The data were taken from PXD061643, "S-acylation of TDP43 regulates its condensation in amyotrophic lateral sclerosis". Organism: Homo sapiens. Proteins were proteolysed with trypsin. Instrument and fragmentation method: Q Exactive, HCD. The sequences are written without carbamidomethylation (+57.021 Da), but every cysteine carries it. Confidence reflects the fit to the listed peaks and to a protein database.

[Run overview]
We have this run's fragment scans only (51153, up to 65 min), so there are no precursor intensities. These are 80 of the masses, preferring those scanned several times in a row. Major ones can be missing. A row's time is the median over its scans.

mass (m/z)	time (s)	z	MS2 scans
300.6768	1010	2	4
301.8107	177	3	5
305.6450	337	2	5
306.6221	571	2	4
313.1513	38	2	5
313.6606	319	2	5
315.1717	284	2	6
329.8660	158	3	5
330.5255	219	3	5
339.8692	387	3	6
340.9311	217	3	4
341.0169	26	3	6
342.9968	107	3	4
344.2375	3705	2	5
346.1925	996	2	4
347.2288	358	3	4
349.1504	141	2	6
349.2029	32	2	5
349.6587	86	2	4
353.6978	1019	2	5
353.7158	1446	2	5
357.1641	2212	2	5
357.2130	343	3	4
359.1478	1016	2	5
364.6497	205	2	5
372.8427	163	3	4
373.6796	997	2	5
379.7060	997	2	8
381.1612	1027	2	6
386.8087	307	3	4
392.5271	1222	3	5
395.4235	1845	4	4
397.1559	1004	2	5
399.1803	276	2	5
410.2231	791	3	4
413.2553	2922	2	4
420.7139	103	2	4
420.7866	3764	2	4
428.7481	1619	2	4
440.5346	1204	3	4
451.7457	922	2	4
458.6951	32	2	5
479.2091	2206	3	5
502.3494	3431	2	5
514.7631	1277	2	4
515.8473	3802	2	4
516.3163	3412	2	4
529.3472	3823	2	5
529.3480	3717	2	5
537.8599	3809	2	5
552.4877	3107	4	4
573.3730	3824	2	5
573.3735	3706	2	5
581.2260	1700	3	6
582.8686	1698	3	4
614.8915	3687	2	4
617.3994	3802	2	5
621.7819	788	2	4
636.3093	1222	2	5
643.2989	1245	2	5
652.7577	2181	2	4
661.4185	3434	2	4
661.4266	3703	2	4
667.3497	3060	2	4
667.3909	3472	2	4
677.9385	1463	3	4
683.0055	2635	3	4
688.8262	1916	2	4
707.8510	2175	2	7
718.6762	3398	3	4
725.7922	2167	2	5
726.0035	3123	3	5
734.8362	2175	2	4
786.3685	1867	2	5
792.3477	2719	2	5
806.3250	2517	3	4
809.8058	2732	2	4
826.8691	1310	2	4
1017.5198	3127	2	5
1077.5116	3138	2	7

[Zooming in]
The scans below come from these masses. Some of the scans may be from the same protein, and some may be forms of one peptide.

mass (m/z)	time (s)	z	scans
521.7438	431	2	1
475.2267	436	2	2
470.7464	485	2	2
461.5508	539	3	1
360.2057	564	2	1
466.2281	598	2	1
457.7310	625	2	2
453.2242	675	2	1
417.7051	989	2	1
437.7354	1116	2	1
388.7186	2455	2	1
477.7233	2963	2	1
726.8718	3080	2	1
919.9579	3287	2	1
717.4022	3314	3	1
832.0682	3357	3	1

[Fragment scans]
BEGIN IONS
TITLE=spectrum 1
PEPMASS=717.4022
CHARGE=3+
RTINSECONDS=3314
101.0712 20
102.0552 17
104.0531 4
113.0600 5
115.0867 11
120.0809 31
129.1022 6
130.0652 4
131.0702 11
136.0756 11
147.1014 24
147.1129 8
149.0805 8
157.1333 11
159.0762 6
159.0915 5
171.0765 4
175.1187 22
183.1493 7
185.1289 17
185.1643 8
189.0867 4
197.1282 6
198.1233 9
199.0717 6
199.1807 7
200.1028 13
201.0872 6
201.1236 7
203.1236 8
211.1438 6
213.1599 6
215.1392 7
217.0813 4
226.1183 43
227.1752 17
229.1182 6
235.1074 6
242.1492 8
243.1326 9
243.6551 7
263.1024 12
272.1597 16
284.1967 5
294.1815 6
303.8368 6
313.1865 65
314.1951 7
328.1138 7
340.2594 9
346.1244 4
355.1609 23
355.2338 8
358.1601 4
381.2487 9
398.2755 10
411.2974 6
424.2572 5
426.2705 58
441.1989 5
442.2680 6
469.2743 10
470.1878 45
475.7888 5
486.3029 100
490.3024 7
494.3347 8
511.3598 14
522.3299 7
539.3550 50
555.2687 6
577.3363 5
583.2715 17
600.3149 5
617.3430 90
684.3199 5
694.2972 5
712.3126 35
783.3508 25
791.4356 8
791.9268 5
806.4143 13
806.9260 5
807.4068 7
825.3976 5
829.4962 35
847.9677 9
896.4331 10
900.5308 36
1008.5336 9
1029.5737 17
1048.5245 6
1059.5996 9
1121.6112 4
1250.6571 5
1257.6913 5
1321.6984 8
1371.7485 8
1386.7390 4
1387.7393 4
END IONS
Likeliest peptide: IAQLLPQEDLEALVMPTLR - very strong
Matched peaks:
immonium Q: 101.0712
immonium E: 102.0552
immonium M: 104.0531
a2: 157.1333
y1: 175.1187
internal-LP-CO: 183.1493
b2: 185.1289
internal-LV-CO: 185.1643
internal-TL-H2O: 197.1282
internal-PQ-CO: 198.1233
internal-LL-CO: 199.1807
internal-AQ: 200.1028
internal-EA: 201.0872
internal-DL-CO: 201.1236
internal-LP: 211.1438
internal-LV: 213.1599
internal-TL: 215.1392
internal-PQ: 226.1183
internal-LL: 227.1752
internal-DL: 229.1182
internal-QL: 242.1492
internal-LE: 243.1326
y4(2+): 243.6551
internal-ALV: 284.1967
b3: 313.1865
internal-PQE: 355.1609
internal-QLL: 355.2338
internal-EDL: 358.1601
a4: 398.2755
b4: 426.2705
y4-NH3: 469.2743
internal-PQED: 470.1878
y4: 486.3029
a5: 511.3598
b5-NH3: 522.3299
b5: 539.3550
internal-PQEDL: 583.2715
y5-NH3: 600.3149
y5: 617.3430
internal-PQEDLE: 712.3126
y7: 829.4962
y8: 900.5308
b9: 1008.5336
y9: 1029.5737
b10: 1121.6112
b11: 1250.6571
y11: 1257.6913
b12: 1321.6984
y12: 1386.7390
y12+i: 1387.7393

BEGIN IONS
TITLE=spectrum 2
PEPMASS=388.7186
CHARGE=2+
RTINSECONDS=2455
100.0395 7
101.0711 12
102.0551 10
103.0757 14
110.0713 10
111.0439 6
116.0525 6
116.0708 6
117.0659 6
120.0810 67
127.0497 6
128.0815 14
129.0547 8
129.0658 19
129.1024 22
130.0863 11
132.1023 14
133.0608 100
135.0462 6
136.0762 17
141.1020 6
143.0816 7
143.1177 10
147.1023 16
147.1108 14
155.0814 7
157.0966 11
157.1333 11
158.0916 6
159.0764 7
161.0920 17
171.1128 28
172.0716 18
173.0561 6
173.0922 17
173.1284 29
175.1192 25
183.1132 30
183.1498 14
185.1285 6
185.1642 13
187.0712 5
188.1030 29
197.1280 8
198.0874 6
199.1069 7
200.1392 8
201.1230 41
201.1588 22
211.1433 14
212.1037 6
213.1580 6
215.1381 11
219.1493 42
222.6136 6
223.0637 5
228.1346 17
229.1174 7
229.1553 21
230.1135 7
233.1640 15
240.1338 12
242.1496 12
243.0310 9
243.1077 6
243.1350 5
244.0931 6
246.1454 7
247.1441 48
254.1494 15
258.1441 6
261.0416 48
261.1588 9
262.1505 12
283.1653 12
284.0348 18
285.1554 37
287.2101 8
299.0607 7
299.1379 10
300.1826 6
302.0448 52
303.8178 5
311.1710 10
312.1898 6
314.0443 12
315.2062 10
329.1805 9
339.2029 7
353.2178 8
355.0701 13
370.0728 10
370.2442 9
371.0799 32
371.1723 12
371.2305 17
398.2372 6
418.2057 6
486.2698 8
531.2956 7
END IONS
Likeliest peptide: no peptide assigned

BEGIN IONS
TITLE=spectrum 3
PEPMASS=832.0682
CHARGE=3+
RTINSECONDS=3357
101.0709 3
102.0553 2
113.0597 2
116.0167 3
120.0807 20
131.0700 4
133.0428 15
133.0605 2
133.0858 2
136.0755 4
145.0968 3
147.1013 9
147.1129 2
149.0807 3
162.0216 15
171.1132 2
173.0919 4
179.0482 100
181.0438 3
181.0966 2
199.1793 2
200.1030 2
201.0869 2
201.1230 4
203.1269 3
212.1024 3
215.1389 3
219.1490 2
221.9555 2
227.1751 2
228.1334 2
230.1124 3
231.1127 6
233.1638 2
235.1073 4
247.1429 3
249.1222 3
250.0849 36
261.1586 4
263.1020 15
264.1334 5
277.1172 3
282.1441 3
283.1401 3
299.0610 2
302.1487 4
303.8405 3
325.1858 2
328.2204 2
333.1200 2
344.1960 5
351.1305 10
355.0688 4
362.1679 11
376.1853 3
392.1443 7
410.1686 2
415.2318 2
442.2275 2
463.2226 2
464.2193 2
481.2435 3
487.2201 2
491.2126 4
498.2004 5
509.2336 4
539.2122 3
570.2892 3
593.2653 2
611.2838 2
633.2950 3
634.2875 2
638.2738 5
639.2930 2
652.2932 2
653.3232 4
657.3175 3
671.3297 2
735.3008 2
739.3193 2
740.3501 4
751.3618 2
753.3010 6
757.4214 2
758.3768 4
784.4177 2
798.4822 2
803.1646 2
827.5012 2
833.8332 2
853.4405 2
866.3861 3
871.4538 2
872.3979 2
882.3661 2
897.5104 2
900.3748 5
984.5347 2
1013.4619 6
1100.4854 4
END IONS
Likeliest peptide: FDVFEDFISPTTAAQTLLFTAC - very strong
Matched peaks:
immonium Q: 101.0709
immonium E: 102.0553
immonium F: 120.0807
immonium C(cam): 133.0428
internal-TA-CO: 145.0968
internal-TA: 173.0919
y1: 179.0482
internal-LL-CO: 199.1793
internal-AQ: 200.1030
internal-IS: 201.1230
internal-QT-H2O: 212.1024
internal-TL: 215.1389
internal-VF-CO: 219.1490
internal-LL: 227.1751
internal-QT: 230.1124
internal-FT-H2O: 231.1127
internal-FI-CO: 233.1638
a2: 235.1073
internal-VF: 247.1429
internal-FT: 249.1222
y2: 250.0849
internal-FI: 261.1586
b2: 263.1020
internal-FE: 277.1172
internal-TLL: 328.2204
y3-H2O: 333.1200
y3: 351.1305
b3: 362.1679
internal-VFE: 376.1853
internal-FED: 392.1443
internal-PTTAA: 442.2275
a4: 481.2435
internal-DVFE: 491.2126
y4: 498.2004
b4: 509.2336
internal-FEDF: 539.2122
internal-PTTAAQ: 570.2892
y5-H2O: 593.2653
y5: 611.2838
b5: 638.2738
b6-H2O: 735.3008
b6: 753.3010
b7-H2O: 882.3661
b7: 900.3748
b8: 1013.4619
b9: 1100.4854

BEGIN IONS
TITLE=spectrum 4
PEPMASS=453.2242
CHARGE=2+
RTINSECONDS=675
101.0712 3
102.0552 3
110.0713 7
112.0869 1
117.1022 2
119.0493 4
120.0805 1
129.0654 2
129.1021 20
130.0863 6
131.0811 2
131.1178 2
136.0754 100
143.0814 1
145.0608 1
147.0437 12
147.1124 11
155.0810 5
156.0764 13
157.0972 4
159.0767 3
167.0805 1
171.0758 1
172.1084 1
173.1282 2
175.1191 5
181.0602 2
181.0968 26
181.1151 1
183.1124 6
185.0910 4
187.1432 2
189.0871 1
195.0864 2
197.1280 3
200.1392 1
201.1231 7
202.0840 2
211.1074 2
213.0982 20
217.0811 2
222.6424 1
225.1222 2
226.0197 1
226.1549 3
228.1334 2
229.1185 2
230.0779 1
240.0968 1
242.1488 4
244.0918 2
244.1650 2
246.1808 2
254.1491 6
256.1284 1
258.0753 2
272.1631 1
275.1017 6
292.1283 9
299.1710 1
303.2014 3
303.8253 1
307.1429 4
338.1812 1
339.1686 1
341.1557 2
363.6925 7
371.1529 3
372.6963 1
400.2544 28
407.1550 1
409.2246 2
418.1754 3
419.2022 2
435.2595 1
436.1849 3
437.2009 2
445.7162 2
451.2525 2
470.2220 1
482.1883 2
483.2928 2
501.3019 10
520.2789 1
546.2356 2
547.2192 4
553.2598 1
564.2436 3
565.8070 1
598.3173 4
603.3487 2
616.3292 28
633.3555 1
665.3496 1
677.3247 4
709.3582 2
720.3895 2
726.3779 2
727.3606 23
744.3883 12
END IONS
Likeliest peptide: EVLQECK - strong
Matched peaks:
immonium Q: 101.0712
a1: 102.0552
y1-H2O: 129.1021
y1-NH3: 130.0863
y1: 147.1124
a2: 201.1231
b2-H2O: 211.1074
b2: 229.1185
y2: 307.1429
y5(2+): 339.1686
y3-H2O: 418.1754
y3: 436.1849
y4-H2O: 546.2356
y4-NH3: 547.2192
y4: 564.2436
y5: 677.3247

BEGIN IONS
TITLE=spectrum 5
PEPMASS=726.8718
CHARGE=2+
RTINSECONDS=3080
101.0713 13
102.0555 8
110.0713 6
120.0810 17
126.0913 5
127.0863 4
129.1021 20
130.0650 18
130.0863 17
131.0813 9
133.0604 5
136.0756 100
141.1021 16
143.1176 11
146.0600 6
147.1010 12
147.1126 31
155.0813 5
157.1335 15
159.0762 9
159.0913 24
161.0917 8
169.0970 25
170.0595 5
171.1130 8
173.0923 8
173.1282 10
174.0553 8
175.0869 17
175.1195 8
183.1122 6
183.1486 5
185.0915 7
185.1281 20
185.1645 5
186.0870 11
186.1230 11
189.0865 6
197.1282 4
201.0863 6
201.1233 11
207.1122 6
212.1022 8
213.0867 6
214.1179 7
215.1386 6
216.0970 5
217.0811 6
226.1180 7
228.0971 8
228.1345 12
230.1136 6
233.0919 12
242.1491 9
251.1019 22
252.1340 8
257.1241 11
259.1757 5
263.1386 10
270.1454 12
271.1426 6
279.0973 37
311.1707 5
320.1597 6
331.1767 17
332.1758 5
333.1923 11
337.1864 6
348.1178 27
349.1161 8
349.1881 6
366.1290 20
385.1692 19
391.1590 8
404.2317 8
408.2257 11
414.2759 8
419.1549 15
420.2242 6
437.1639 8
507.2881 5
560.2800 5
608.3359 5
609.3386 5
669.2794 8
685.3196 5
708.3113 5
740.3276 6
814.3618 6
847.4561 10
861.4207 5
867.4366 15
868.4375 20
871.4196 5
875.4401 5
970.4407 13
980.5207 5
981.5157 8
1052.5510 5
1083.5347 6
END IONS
Likeliest peptide: LAGQLGVEFFDEK - strong
Matched peaks:
immonium Q: 101.0713
immonium E: 102.0555
immonium F: 120.0810
y1-H2O: 129.1021
y1-NH3: 130.0863
y1: 147.1126
a2: 157.1335
b2: 185.1281
b3: 242.1491
y5: 685.3196
y6: 814.3618
y9: 1083.5347

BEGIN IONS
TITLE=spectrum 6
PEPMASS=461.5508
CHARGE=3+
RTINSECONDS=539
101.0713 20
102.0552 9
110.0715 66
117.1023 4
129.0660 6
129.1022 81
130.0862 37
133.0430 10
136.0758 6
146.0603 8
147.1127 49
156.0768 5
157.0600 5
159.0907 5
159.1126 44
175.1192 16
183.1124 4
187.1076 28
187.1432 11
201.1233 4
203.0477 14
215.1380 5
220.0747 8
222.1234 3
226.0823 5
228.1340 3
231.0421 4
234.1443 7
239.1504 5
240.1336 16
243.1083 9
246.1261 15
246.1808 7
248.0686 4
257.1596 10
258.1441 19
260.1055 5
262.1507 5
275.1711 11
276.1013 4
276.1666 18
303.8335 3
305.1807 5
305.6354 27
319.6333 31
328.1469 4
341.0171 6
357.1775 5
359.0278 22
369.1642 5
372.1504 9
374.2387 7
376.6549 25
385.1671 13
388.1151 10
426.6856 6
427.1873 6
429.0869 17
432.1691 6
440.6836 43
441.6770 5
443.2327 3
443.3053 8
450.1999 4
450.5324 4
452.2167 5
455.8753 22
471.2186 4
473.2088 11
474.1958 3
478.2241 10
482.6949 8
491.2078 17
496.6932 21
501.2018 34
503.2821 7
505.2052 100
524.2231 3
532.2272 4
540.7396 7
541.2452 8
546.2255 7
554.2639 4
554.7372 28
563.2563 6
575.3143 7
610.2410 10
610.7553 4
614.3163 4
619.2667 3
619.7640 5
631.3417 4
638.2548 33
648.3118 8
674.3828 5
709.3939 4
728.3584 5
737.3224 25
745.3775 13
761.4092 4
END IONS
Likeliest peptide: M[Oxidation]EE[Dehydrated]LHNQEVQK - weak; or M[Oxidation]E[Dehydrated]ELHNQEVQK - weak
The site of the modification is ambiguous.
Matched peaks (top candidate):
immonium Q: 101.0713
immonium E: 102.0552
immonium H: 110.0715
y1-H2O: 129.1022
y1-NH3: 130.0862
y1: 147.1127
internal-VQ: 228.1340
internal-NQ: 243.1083
y2-H2O: 257.1596
y2-NH3: 258.1441
y2: 275.1711
b5(2+): 319.6333
internal-QEV: 357.1775
internal-NQE: 372.1504
y3: 374.2387
b6(2+): 376.6549
b3: 388.1151
b7-NH3(2+): 432.1691
b7(2+): 440.6836
parent-NH3(3+): 455.8753
internal-NQEV: 471.2186
a4: 473.2088
b8-NH3(2+): 496.6932
b4: 501.2018
y4: 503.2821
b8(2+): 505.2052
b9-NH3(2+): 546.2255
b9(2+): 554.7372
y5-NH3: 614.3163
y5: 631.3417
b5: 638.2548
y6-NH3: 728.3584
y6: 745.3775

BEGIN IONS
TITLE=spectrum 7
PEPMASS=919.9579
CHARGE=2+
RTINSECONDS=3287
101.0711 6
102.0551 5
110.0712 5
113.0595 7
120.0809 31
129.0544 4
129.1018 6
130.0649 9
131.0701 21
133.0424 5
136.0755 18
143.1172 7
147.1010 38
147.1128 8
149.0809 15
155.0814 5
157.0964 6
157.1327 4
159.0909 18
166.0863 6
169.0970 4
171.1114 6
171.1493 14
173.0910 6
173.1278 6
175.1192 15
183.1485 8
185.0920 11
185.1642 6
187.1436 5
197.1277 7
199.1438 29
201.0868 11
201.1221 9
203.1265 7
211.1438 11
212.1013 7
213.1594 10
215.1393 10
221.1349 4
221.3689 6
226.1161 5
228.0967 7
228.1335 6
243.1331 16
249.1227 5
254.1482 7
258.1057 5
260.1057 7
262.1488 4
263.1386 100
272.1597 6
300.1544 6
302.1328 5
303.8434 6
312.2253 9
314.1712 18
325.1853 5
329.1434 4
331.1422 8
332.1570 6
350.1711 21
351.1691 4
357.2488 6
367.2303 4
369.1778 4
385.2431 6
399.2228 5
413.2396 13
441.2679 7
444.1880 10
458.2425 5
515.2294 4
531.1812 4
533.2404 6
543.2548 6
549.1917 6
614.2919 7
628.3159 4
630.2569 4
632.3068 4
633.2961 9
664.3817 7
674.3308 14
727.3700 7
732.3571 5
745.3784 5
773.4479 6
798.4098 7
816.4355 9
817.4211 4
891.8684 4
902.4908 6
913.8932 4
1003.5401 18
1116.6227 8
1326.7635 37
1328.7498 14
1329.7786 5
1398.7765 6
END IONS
Likeliest peptide: VCTTVAIAIVAETCSPF - strong
Matched peaks:
immonium E: 102.0551
immonium F: 120.0809
immonium C(cam): 133.0424
y1: 166.0863
internal-TVA-H2O: 254.1482
b2: 260.1057
y2: 263.1386
internal-TVA: 272.1597
internal-VAE: 300.1544
internal-AET: 302.1328
y3-H2O: 332.1570
y3: 350.1711
internal-TVAI: 385.2431
internal-IVAE: 413.2396
b4-H2O: 444.1880
b5-H2O: 543.2548
b6-H2O: 614.2919
b6: 632.3068
b8-H2O: 798.4098
b8: 816.4355

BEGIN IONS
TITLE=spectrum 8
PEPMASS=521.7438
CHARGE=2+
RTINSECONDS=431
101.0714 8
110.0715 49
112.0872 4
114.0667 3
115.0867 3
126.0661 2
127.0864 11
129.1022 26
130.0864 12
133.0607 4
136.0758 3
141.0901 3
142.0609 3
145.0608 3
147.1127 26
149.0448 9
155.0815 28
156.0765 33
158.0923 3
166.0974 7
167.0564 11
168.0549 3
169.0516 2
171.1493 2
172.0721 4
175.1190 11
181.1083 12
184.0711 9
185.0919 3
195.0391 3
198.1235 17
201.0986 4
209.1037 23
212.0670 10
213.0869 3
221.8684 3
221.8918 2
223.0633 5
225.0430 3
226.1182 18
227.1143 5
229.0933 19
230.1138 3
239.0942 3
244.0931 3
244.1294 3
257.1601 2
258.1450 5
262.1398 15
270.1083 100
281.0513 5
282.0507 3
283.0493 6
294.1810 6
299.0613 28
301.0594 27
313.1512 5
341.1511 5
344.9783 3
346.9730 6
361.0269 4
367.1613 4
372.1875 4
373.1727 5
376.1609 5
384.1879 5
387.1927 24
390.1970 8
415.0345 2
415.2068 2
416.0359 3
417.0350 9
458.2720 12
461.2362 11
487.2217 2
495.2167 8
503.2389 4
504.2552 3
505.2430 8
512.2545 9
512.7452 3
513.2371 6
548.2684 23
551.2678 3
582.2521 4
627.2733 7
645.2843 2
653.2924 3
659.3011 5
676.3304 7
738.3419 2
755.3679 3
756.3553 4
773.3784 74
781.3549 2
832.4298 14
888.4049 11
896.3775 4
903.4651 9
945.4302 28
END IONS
Likeliest peptide: PGDPQSAQDK - very strong
Matched peaks:
immonium Q: 101.0714
a2: 127.0864
y1-H2O: 129.1022
y1-NH3: 130.0864
y1: 147.1127
b2: 155.0815
internal-DP-CO: 185.0919
internal-PQ-CO: 198.1235
internal-DP: 213.0869
internal-PQ: 226.1182
internal-QD: 244.0931
y2-H2O: 244.1294
y2: 262.1398
b3: 270.1083
internal-PQS: 313.1512
b4: 367.1613
y3-H2O: 372.1875
y3-NH3: 373.1727
internal-PQSA: 384.1879
y7(2+): 387.1927
y3: 390.1970
y4: 461.2362
b5: 495.2167
y5: 548.2684
b6: 582.2521
internal-PQSAQD: 627.2733
b7: 653.2924
y6-NH3: 659.3011
y6: 676.3304
y7-H2O: 755.3679
y7-NH3: 756.3553
y7: 773.3784
b8: 781.3549
y8: 888.4049
b9: 896.3775
y9: 945.4302

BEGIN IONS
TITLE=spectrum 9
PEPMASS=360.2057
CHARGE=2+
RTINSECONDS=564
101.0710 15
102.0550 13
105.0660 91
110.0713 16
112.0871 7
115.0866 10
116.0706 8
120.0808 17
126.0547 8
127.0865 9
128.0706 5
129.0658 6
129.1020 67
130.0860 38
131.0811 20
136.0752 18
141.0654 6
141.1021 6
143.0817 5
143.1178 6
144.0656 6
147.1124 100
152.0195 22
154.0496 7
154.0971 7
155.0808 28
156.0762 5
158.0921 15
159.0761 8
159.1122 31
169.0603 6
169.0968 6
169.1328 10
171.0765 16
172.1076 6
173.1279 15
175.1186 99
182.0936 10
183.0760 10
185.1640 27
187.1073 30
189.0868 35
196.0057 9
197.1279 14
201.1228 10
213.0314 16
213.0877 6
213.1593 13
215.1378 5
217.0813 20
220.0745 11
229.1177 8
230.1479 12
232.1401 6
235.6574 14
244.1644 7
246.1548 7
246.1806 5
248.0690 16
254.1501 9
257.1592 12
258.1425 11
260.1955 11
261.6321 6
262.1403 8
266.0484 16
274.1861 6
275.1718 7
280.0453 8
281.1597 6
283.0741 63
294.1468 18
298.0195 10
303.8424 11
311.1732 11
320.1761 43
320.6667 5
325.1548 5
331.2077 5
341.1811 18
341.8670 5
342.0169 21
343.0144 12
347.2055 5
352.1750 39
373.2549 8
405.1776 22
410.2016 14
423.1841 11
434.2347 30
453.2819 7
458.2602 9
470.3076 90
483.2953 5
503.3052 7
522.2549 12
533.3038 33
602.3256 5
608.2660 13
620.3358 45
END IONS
Likeliest peptide: VSVSTAR - very strong
Matched peaks:
immonium R-NH3: 112.0871
y1-NH3: 158.0921
a2: 159.1122
b2-H2O: 169.0968
y1: 175.1186
b2: 187.1073
y2: 246.1548
y3: 347.2055
y4: 434.2347
y5: 533.3038
y6-H2O: 602.3256
y6: 620.3358

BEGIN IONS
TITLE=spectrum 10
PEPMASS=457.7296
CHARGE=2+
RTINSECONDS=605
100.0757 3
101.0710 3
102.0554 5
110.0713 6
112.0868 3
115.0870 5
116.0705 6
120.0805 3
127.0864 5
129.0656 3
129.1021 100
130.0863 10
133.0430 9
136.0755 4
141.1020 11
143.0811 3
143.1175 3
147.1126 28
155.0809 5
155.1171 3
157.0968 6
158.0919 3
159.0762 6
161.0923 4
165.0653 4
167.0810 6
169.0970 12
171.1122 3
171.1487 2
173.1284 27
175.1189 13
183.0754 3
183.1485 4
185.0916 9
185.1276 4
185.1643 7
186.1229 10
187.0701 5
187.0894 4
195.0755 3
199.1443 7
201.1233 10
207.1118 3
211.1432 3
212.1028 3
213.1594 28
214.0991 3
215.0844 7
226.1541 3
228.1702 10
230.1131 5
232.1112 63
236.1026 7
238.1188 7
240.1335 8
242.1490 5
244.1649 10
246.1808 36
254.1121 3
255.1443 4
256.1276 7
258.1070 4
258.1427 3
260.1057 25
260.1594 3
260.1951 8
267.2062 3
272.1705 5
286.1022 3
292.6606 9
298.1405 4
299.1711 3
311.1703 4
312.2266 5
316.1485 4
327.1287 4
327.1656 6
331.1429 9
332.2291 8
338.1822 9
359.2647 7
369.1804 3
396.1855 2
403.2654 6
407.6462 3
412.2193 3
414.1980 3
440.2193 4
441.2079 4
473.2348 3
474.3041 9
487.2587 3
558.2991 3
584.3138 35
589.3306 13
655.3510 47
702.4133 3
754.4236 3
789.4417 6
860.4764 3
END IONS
Likeliest peptide: CVAPTNPR - very strong
Matched peaks:
immonium R-NH3: 112.0868
a1: 133.0430
y1-NH3: 158.0919
y1: 175.1189
a2: 232.1112
y2-NH3: 255.1443
b2: 260.1057
y2: 272.1705
y5(2+): 292.6606
b3: 331.1429
y4: 487.2587
y5: 584.3138
y6: 655.3510
y7: 754.4236

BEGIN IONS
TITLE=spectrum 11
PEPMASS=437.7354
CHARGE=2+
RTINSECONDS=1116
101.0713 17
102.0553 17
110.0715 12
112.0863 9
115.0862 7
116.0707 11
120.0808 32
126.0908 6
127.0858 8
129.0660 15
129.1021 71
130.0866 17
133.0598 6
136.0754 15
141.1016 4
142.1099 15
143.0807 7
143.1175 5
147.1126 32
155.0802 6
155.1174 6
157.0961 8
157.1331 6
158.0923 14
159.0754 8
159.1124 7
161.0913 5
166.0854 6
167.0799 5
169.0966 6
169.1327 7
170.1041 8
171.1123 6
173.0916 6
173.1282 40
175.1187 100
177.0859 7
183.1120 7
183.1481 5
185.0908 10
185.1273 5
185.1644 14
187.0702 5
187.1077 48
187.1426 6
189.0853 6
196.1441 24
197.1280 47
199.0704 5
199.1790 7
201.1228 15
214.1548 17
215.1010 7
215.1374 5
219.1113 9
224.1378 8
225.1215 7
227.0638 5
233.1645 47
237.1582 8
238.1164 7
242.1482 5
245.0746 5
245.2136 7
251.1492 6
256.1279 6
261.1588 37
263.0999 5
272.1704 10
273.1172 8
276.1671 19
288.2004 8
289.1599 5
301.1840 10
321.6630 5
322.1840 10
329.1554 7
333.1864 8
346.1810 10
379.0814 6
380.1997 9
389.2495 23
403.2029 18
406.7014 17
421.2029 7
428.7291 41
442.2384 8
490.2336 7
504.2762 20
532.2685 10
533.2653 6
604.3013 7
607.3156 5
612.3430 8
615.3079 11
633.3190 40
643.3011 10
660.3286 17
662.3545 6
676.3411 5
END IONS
Likeliest peptide: QIEDLTR - strong
Matched peaks:
a1: 101.0713
immonium E: 102.0553
immonium R-NH3: 112.0863
y1-NH3: 158.0923
y1: 175.1187
a2: 214.1548
b2-H2O: 224.1378
b2-NH3: 225.1215
b2: 242.1482
y2: 276.1671
y3: 389.2495
parent-H2O(2+): 428.7291
y4: 504.2762
y5-H2O: 615.3079
y5: 633.3190

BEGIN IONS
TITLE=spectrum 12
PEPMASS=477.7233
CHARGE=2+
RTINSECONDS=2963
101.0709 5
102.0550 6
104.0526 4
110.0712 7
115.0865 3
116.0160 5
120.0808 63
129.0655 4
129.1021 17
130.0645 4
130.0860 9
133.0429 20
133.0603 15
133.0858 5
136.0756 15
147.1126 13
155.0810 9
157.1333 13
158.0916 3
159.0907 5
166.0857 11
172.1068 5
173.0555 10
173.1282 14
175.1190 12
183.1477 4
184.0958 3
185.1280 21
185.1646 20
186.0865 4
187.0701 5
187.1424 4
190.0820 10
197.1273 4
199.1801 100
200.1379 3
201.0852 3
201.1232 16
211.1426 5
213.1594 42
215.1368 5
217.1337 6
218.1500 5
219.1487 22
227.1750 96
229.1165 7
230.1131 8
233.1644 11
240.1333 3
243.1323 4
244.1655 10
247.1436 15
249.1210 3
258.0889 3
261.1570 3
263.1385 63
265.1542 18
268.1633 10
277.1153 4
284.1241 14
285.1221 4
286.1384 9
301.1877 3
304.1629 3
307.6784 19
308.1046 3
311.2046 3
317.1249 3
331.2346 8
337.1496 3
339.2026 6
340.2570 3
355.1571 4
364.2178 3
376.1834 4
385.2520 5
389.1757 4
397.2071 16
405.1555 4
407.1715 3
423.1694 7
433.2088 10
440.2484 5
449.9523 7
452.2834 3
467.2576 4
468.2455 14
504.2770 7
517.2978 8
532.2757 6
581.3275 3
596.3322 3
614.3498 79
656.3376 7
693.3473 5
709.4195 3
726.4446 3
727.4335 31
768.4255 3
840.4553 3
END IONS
Likeliest peptide: FVEGVCPF - moderate
Matched peaks:
immonium E: 102.0550
immonium F: 120.0808
immonium C(cam): 133.0429
y1: 166.0857
a2: 219.1487
b2: 247.1436
y2: 263.1385
b3: 376.1834
y3-H2O: 405.1555
y3: 423.1694
b4: 433.2088
a5: 504.2770
b5: 532.2757

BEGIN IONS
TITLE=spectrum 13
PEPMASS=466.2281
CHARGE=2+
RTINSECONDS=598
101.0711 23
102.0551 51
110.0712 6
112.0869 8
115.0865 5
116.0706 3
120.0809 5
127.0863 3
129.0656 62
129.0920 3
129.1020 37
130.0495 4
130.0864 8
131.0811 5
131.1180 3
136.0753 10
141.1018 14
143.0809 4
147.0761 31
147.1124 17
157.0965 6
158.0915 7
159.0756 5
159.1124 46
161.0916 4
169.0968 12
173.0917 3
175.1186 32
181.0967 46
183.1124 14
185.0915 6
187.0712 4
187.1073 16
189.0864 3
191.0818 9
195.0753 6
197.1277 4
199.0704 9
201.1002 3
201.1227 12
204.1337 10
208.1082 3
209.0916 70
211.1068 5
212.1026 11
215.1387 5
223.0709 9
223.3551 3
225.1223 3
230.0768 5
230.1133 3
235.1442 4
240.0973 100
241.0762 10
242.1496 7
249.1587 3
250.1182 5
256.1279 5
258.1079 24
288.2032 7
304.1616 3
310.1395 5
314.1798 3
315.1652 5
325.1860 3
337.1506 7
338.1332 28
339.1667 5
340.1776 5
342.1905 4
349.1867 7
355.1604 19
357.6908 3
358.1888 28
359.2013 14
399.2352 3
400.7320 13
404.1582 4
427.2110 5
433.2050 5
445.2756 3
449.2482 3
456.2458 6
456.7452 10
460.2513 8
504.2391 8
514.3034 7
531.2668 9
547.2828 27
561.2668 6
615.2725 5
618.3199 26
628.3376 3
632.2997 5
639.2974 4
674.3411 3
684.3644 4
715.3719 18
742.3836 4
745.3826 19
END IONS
Likeliest peptide: EGALQEER - strong
Matched peaks:
immonium Q: 101.0711
a1: 102.0551
immonium R-NH3: 112.0869
y1-NH3: 158.0915
a2: 159.0756
y1: 175.1186
b2: 187.0712
a3: 230.1133
b3-H2O: 240.0973
internal-GAL: 242.1496
b3: 258.1079
y2: 304.1616
y3: 433.2050
y4: 561.2668
y5: 674.3411
y6: 745.3826

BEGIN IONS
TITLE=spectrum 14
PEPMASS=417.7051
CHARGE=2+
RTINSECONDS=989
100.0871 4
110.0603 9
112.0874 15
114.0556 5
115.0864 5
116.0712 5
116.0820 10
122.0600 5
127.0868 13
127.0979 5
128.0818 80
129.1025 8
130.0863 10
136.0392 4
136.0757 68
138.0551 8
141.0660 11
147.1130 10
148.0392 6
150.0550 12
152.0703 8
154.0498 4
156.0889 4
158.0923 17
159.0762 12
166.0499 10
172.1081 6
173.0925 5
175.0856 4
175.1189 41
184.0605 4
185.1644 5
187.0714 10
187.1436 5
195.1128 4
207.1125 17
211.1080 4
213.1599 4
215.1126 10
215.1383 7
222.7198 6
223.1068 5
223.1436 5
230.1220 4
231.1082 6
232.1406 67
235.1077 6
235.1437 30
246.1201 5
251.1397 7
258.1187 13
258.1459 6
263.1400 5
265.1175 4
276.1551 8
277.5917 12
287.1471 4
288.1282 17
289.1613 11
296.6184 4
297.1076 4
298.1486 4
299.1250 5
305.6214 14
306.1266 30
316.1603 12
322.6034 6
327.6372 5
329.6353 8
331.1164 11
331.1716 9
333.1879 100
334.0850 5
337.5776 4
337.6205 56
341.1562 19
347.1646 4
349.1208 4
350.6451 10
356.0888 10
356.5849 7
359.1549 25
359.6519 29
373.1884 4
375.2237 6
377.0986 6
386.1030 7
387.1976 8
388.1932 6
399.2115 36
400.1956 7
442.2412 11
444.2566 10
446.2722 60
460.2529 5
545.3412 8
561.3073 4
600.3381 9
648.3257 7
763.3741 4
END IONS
Likeliest peptide: ADSWVEK - strong
Matched peaks:
y1-H2O: 129.1025
y1-NH3: 130.0863
y1: 147.1130
a2: 159.0762
b2: 187.0714
y2-H2O: 258.1459
y2: 276.1551
y5-NH3(2+): 316.1603
y3: 375.2237
y4: 561.3073

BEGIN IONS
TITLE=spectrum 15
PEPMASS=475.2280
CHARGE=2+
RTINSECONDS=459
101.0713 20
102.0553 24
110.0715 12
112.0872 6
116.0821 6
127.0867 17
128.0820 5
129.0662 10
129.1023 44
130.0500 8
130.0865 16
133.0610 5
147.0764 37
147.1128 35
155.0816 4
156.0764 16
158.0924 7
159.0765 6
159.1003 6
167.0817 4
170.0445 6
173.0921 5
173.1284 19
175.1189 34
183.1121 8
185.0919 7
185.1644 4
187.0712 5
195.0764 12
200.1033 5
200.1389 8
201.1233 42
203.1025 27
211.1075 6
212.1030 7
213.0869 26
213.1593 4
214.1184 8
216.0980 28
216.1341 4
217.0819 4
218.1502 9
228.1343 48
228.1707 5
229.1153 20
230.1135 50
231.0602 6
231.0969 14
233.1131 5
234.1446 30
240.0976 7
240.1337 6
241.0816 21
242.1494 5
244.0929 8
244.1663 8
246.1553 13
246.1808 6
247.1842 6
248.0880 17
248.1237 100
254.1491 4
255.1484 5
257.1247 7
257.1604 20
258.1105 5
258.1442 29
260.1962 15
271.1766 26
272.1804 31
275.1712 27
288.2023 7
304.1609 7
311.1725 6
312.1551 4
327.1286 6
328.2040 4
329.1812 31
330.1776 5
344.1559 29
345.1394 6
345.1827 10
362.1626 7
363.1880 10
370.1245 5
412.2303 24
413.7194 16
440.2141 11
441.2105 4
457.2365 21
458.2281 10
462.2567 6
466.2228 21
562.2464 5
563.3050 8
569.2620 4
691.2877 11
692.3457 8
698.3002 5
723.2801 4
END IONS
Likeliest peptide: QEETVESK - very strong
Matched peaks:
a1: 101.0713
immonium E: 102.0553
y1-H2O: 129.1023
y1-NH3: 130.0865
y1: 147.1128
y2-H2O: 216.1341
a2: 230.1135
y2: 234.1446
b2-H2O: 240.0976
b2-NH3: 241.0816
b2: 258.1105
y3: 363.1880
b3-NH3: 370.1245
y4: 462.2567
parent-H2O(2+): 466.2228
y5: 563.3050
b5-H2O: 569.2620
y6: 692.3457
b6-H2O: 698.3002

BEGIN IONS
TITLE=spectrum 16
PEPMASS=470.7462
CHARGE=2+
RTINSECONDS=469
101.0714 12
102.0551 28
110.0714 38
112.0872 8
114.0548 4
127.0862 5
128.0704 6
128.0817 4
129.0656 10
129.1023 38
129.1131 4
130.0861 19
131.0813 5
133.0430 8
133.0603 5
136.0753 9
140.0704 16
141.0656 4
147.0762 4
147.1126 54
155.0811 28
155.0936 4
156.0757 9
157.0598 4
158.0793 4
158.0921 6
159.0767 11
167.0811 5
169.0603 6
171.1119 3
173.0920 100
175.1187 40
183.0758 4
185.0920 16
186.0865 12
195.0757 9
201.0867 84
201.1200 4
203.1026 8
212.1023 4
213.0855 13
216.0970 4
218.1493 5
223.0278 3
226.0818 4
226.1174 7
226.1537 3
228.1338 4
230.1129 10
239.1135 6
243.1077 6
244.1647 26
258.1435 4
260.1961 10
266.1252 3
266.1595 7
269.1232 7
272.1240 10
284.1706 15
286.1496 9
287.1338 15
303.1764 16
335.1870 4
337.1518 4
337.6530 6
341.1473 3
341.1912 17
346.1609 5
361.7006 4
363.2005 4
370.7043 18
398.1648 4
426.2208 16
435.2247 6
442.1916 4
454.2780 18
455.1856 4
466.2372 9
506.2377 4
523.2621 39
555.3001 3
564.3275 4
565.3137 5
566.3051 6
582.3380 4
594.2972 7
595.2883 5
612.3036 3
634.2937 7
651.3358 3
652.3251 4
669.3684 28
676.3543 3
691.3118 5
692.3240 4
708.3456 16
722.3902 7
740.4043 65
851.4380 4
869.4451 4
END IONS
Likeliest peptide: AEASQLGHK - very strong
Matched peaks:
immonium Q: 101.0714
immonium E: 102.0551
immonium H: 110.0714
y1-H2O: 129.1023
y1-NH3: 130.0861
internal-AS-CO: 131.0813
internal-AS-H2O: 141.0656
y1: 147.1126
internal-AS: 159.0767
internal-LG: 171.1119
a2: 173.0920
b2-H2O: 183.0758
b2: 201.0867
internal-SQ: 216.0970
y2-H2O: 266.1595
internal-ASQ-H2O: 269.1232
b3: 272.1240
y2: 284.1706
internal-ASQ: 287.1338
y6(2+): 335.1870
b4-H2O: 341.1473
y3: 341.1912
y7-H2O(2+): 361.7006
y7(2+): 370.7043
y8-H2O(2+): 426.2208
y8(2+): 435.2247
y4: 454.2780
y5-NH3: 565.3137
y5: 582.3380
y6: 669.3684
y7-H2O: 722.3902
y7: 740.4043
y8-H2O: 851.4380
y8: 869.4451

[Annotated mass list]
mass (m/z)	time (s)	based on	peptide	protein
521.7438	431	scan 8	PGDPQSAQDK	SF1
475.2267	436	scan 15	QEETVESK	PHF3
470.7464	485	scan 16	AEASQLGHK	TLN1
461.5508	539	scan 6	M[Oxidation]EE[Dehydrated]LHNQEVQK (site uncertain)	NONO
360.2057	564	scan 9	VSVSTAR	GTF3C4
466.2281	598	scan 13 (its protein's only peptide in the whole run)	EGALQEER	FYCO1 (rests on one peptide)
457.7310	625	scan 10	CVAPTNPR	MCM6
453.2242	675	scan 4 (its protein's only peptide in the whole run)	EVLQECK	DR1 (rests on one peptide)
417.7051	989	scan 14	ADSWVEK	CCAR2
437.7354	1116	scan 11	QIEDLTR	SF1
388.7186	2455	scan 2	unassigned	-
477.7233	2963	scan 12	FVEGVCPF (uncertain)	MARS1, if the peptide is right
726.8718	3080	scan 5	LAGQLGVEFFDEK	PPP2R1A (or a close relative)
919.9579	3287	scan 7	VCTTVAIAIVAETCSPF	SF3B1
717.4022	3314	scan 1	IAQLLPQEDLEALVMPTLR	PPP2R1A
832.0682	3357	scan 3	FDVFEDFISPTTAAQTLLFTAC	IPO7

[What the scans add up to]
- Scans 1 and 5: 2 peptides of Serine/threonine-protein phosphatase 2A 65 kDa regulatory subunit A alpha isoform (PPP2R1A, P30153). These scans cover residues 231-249 and 430-442 of its 589 residues. 1 of the peptides could also come from a close relative.
- Scans 8 and 11: 2 peptides of Splicing factor 1 (SF1, Q15637). These scans cover residues 57-63 and 297-306 of its 639 residues.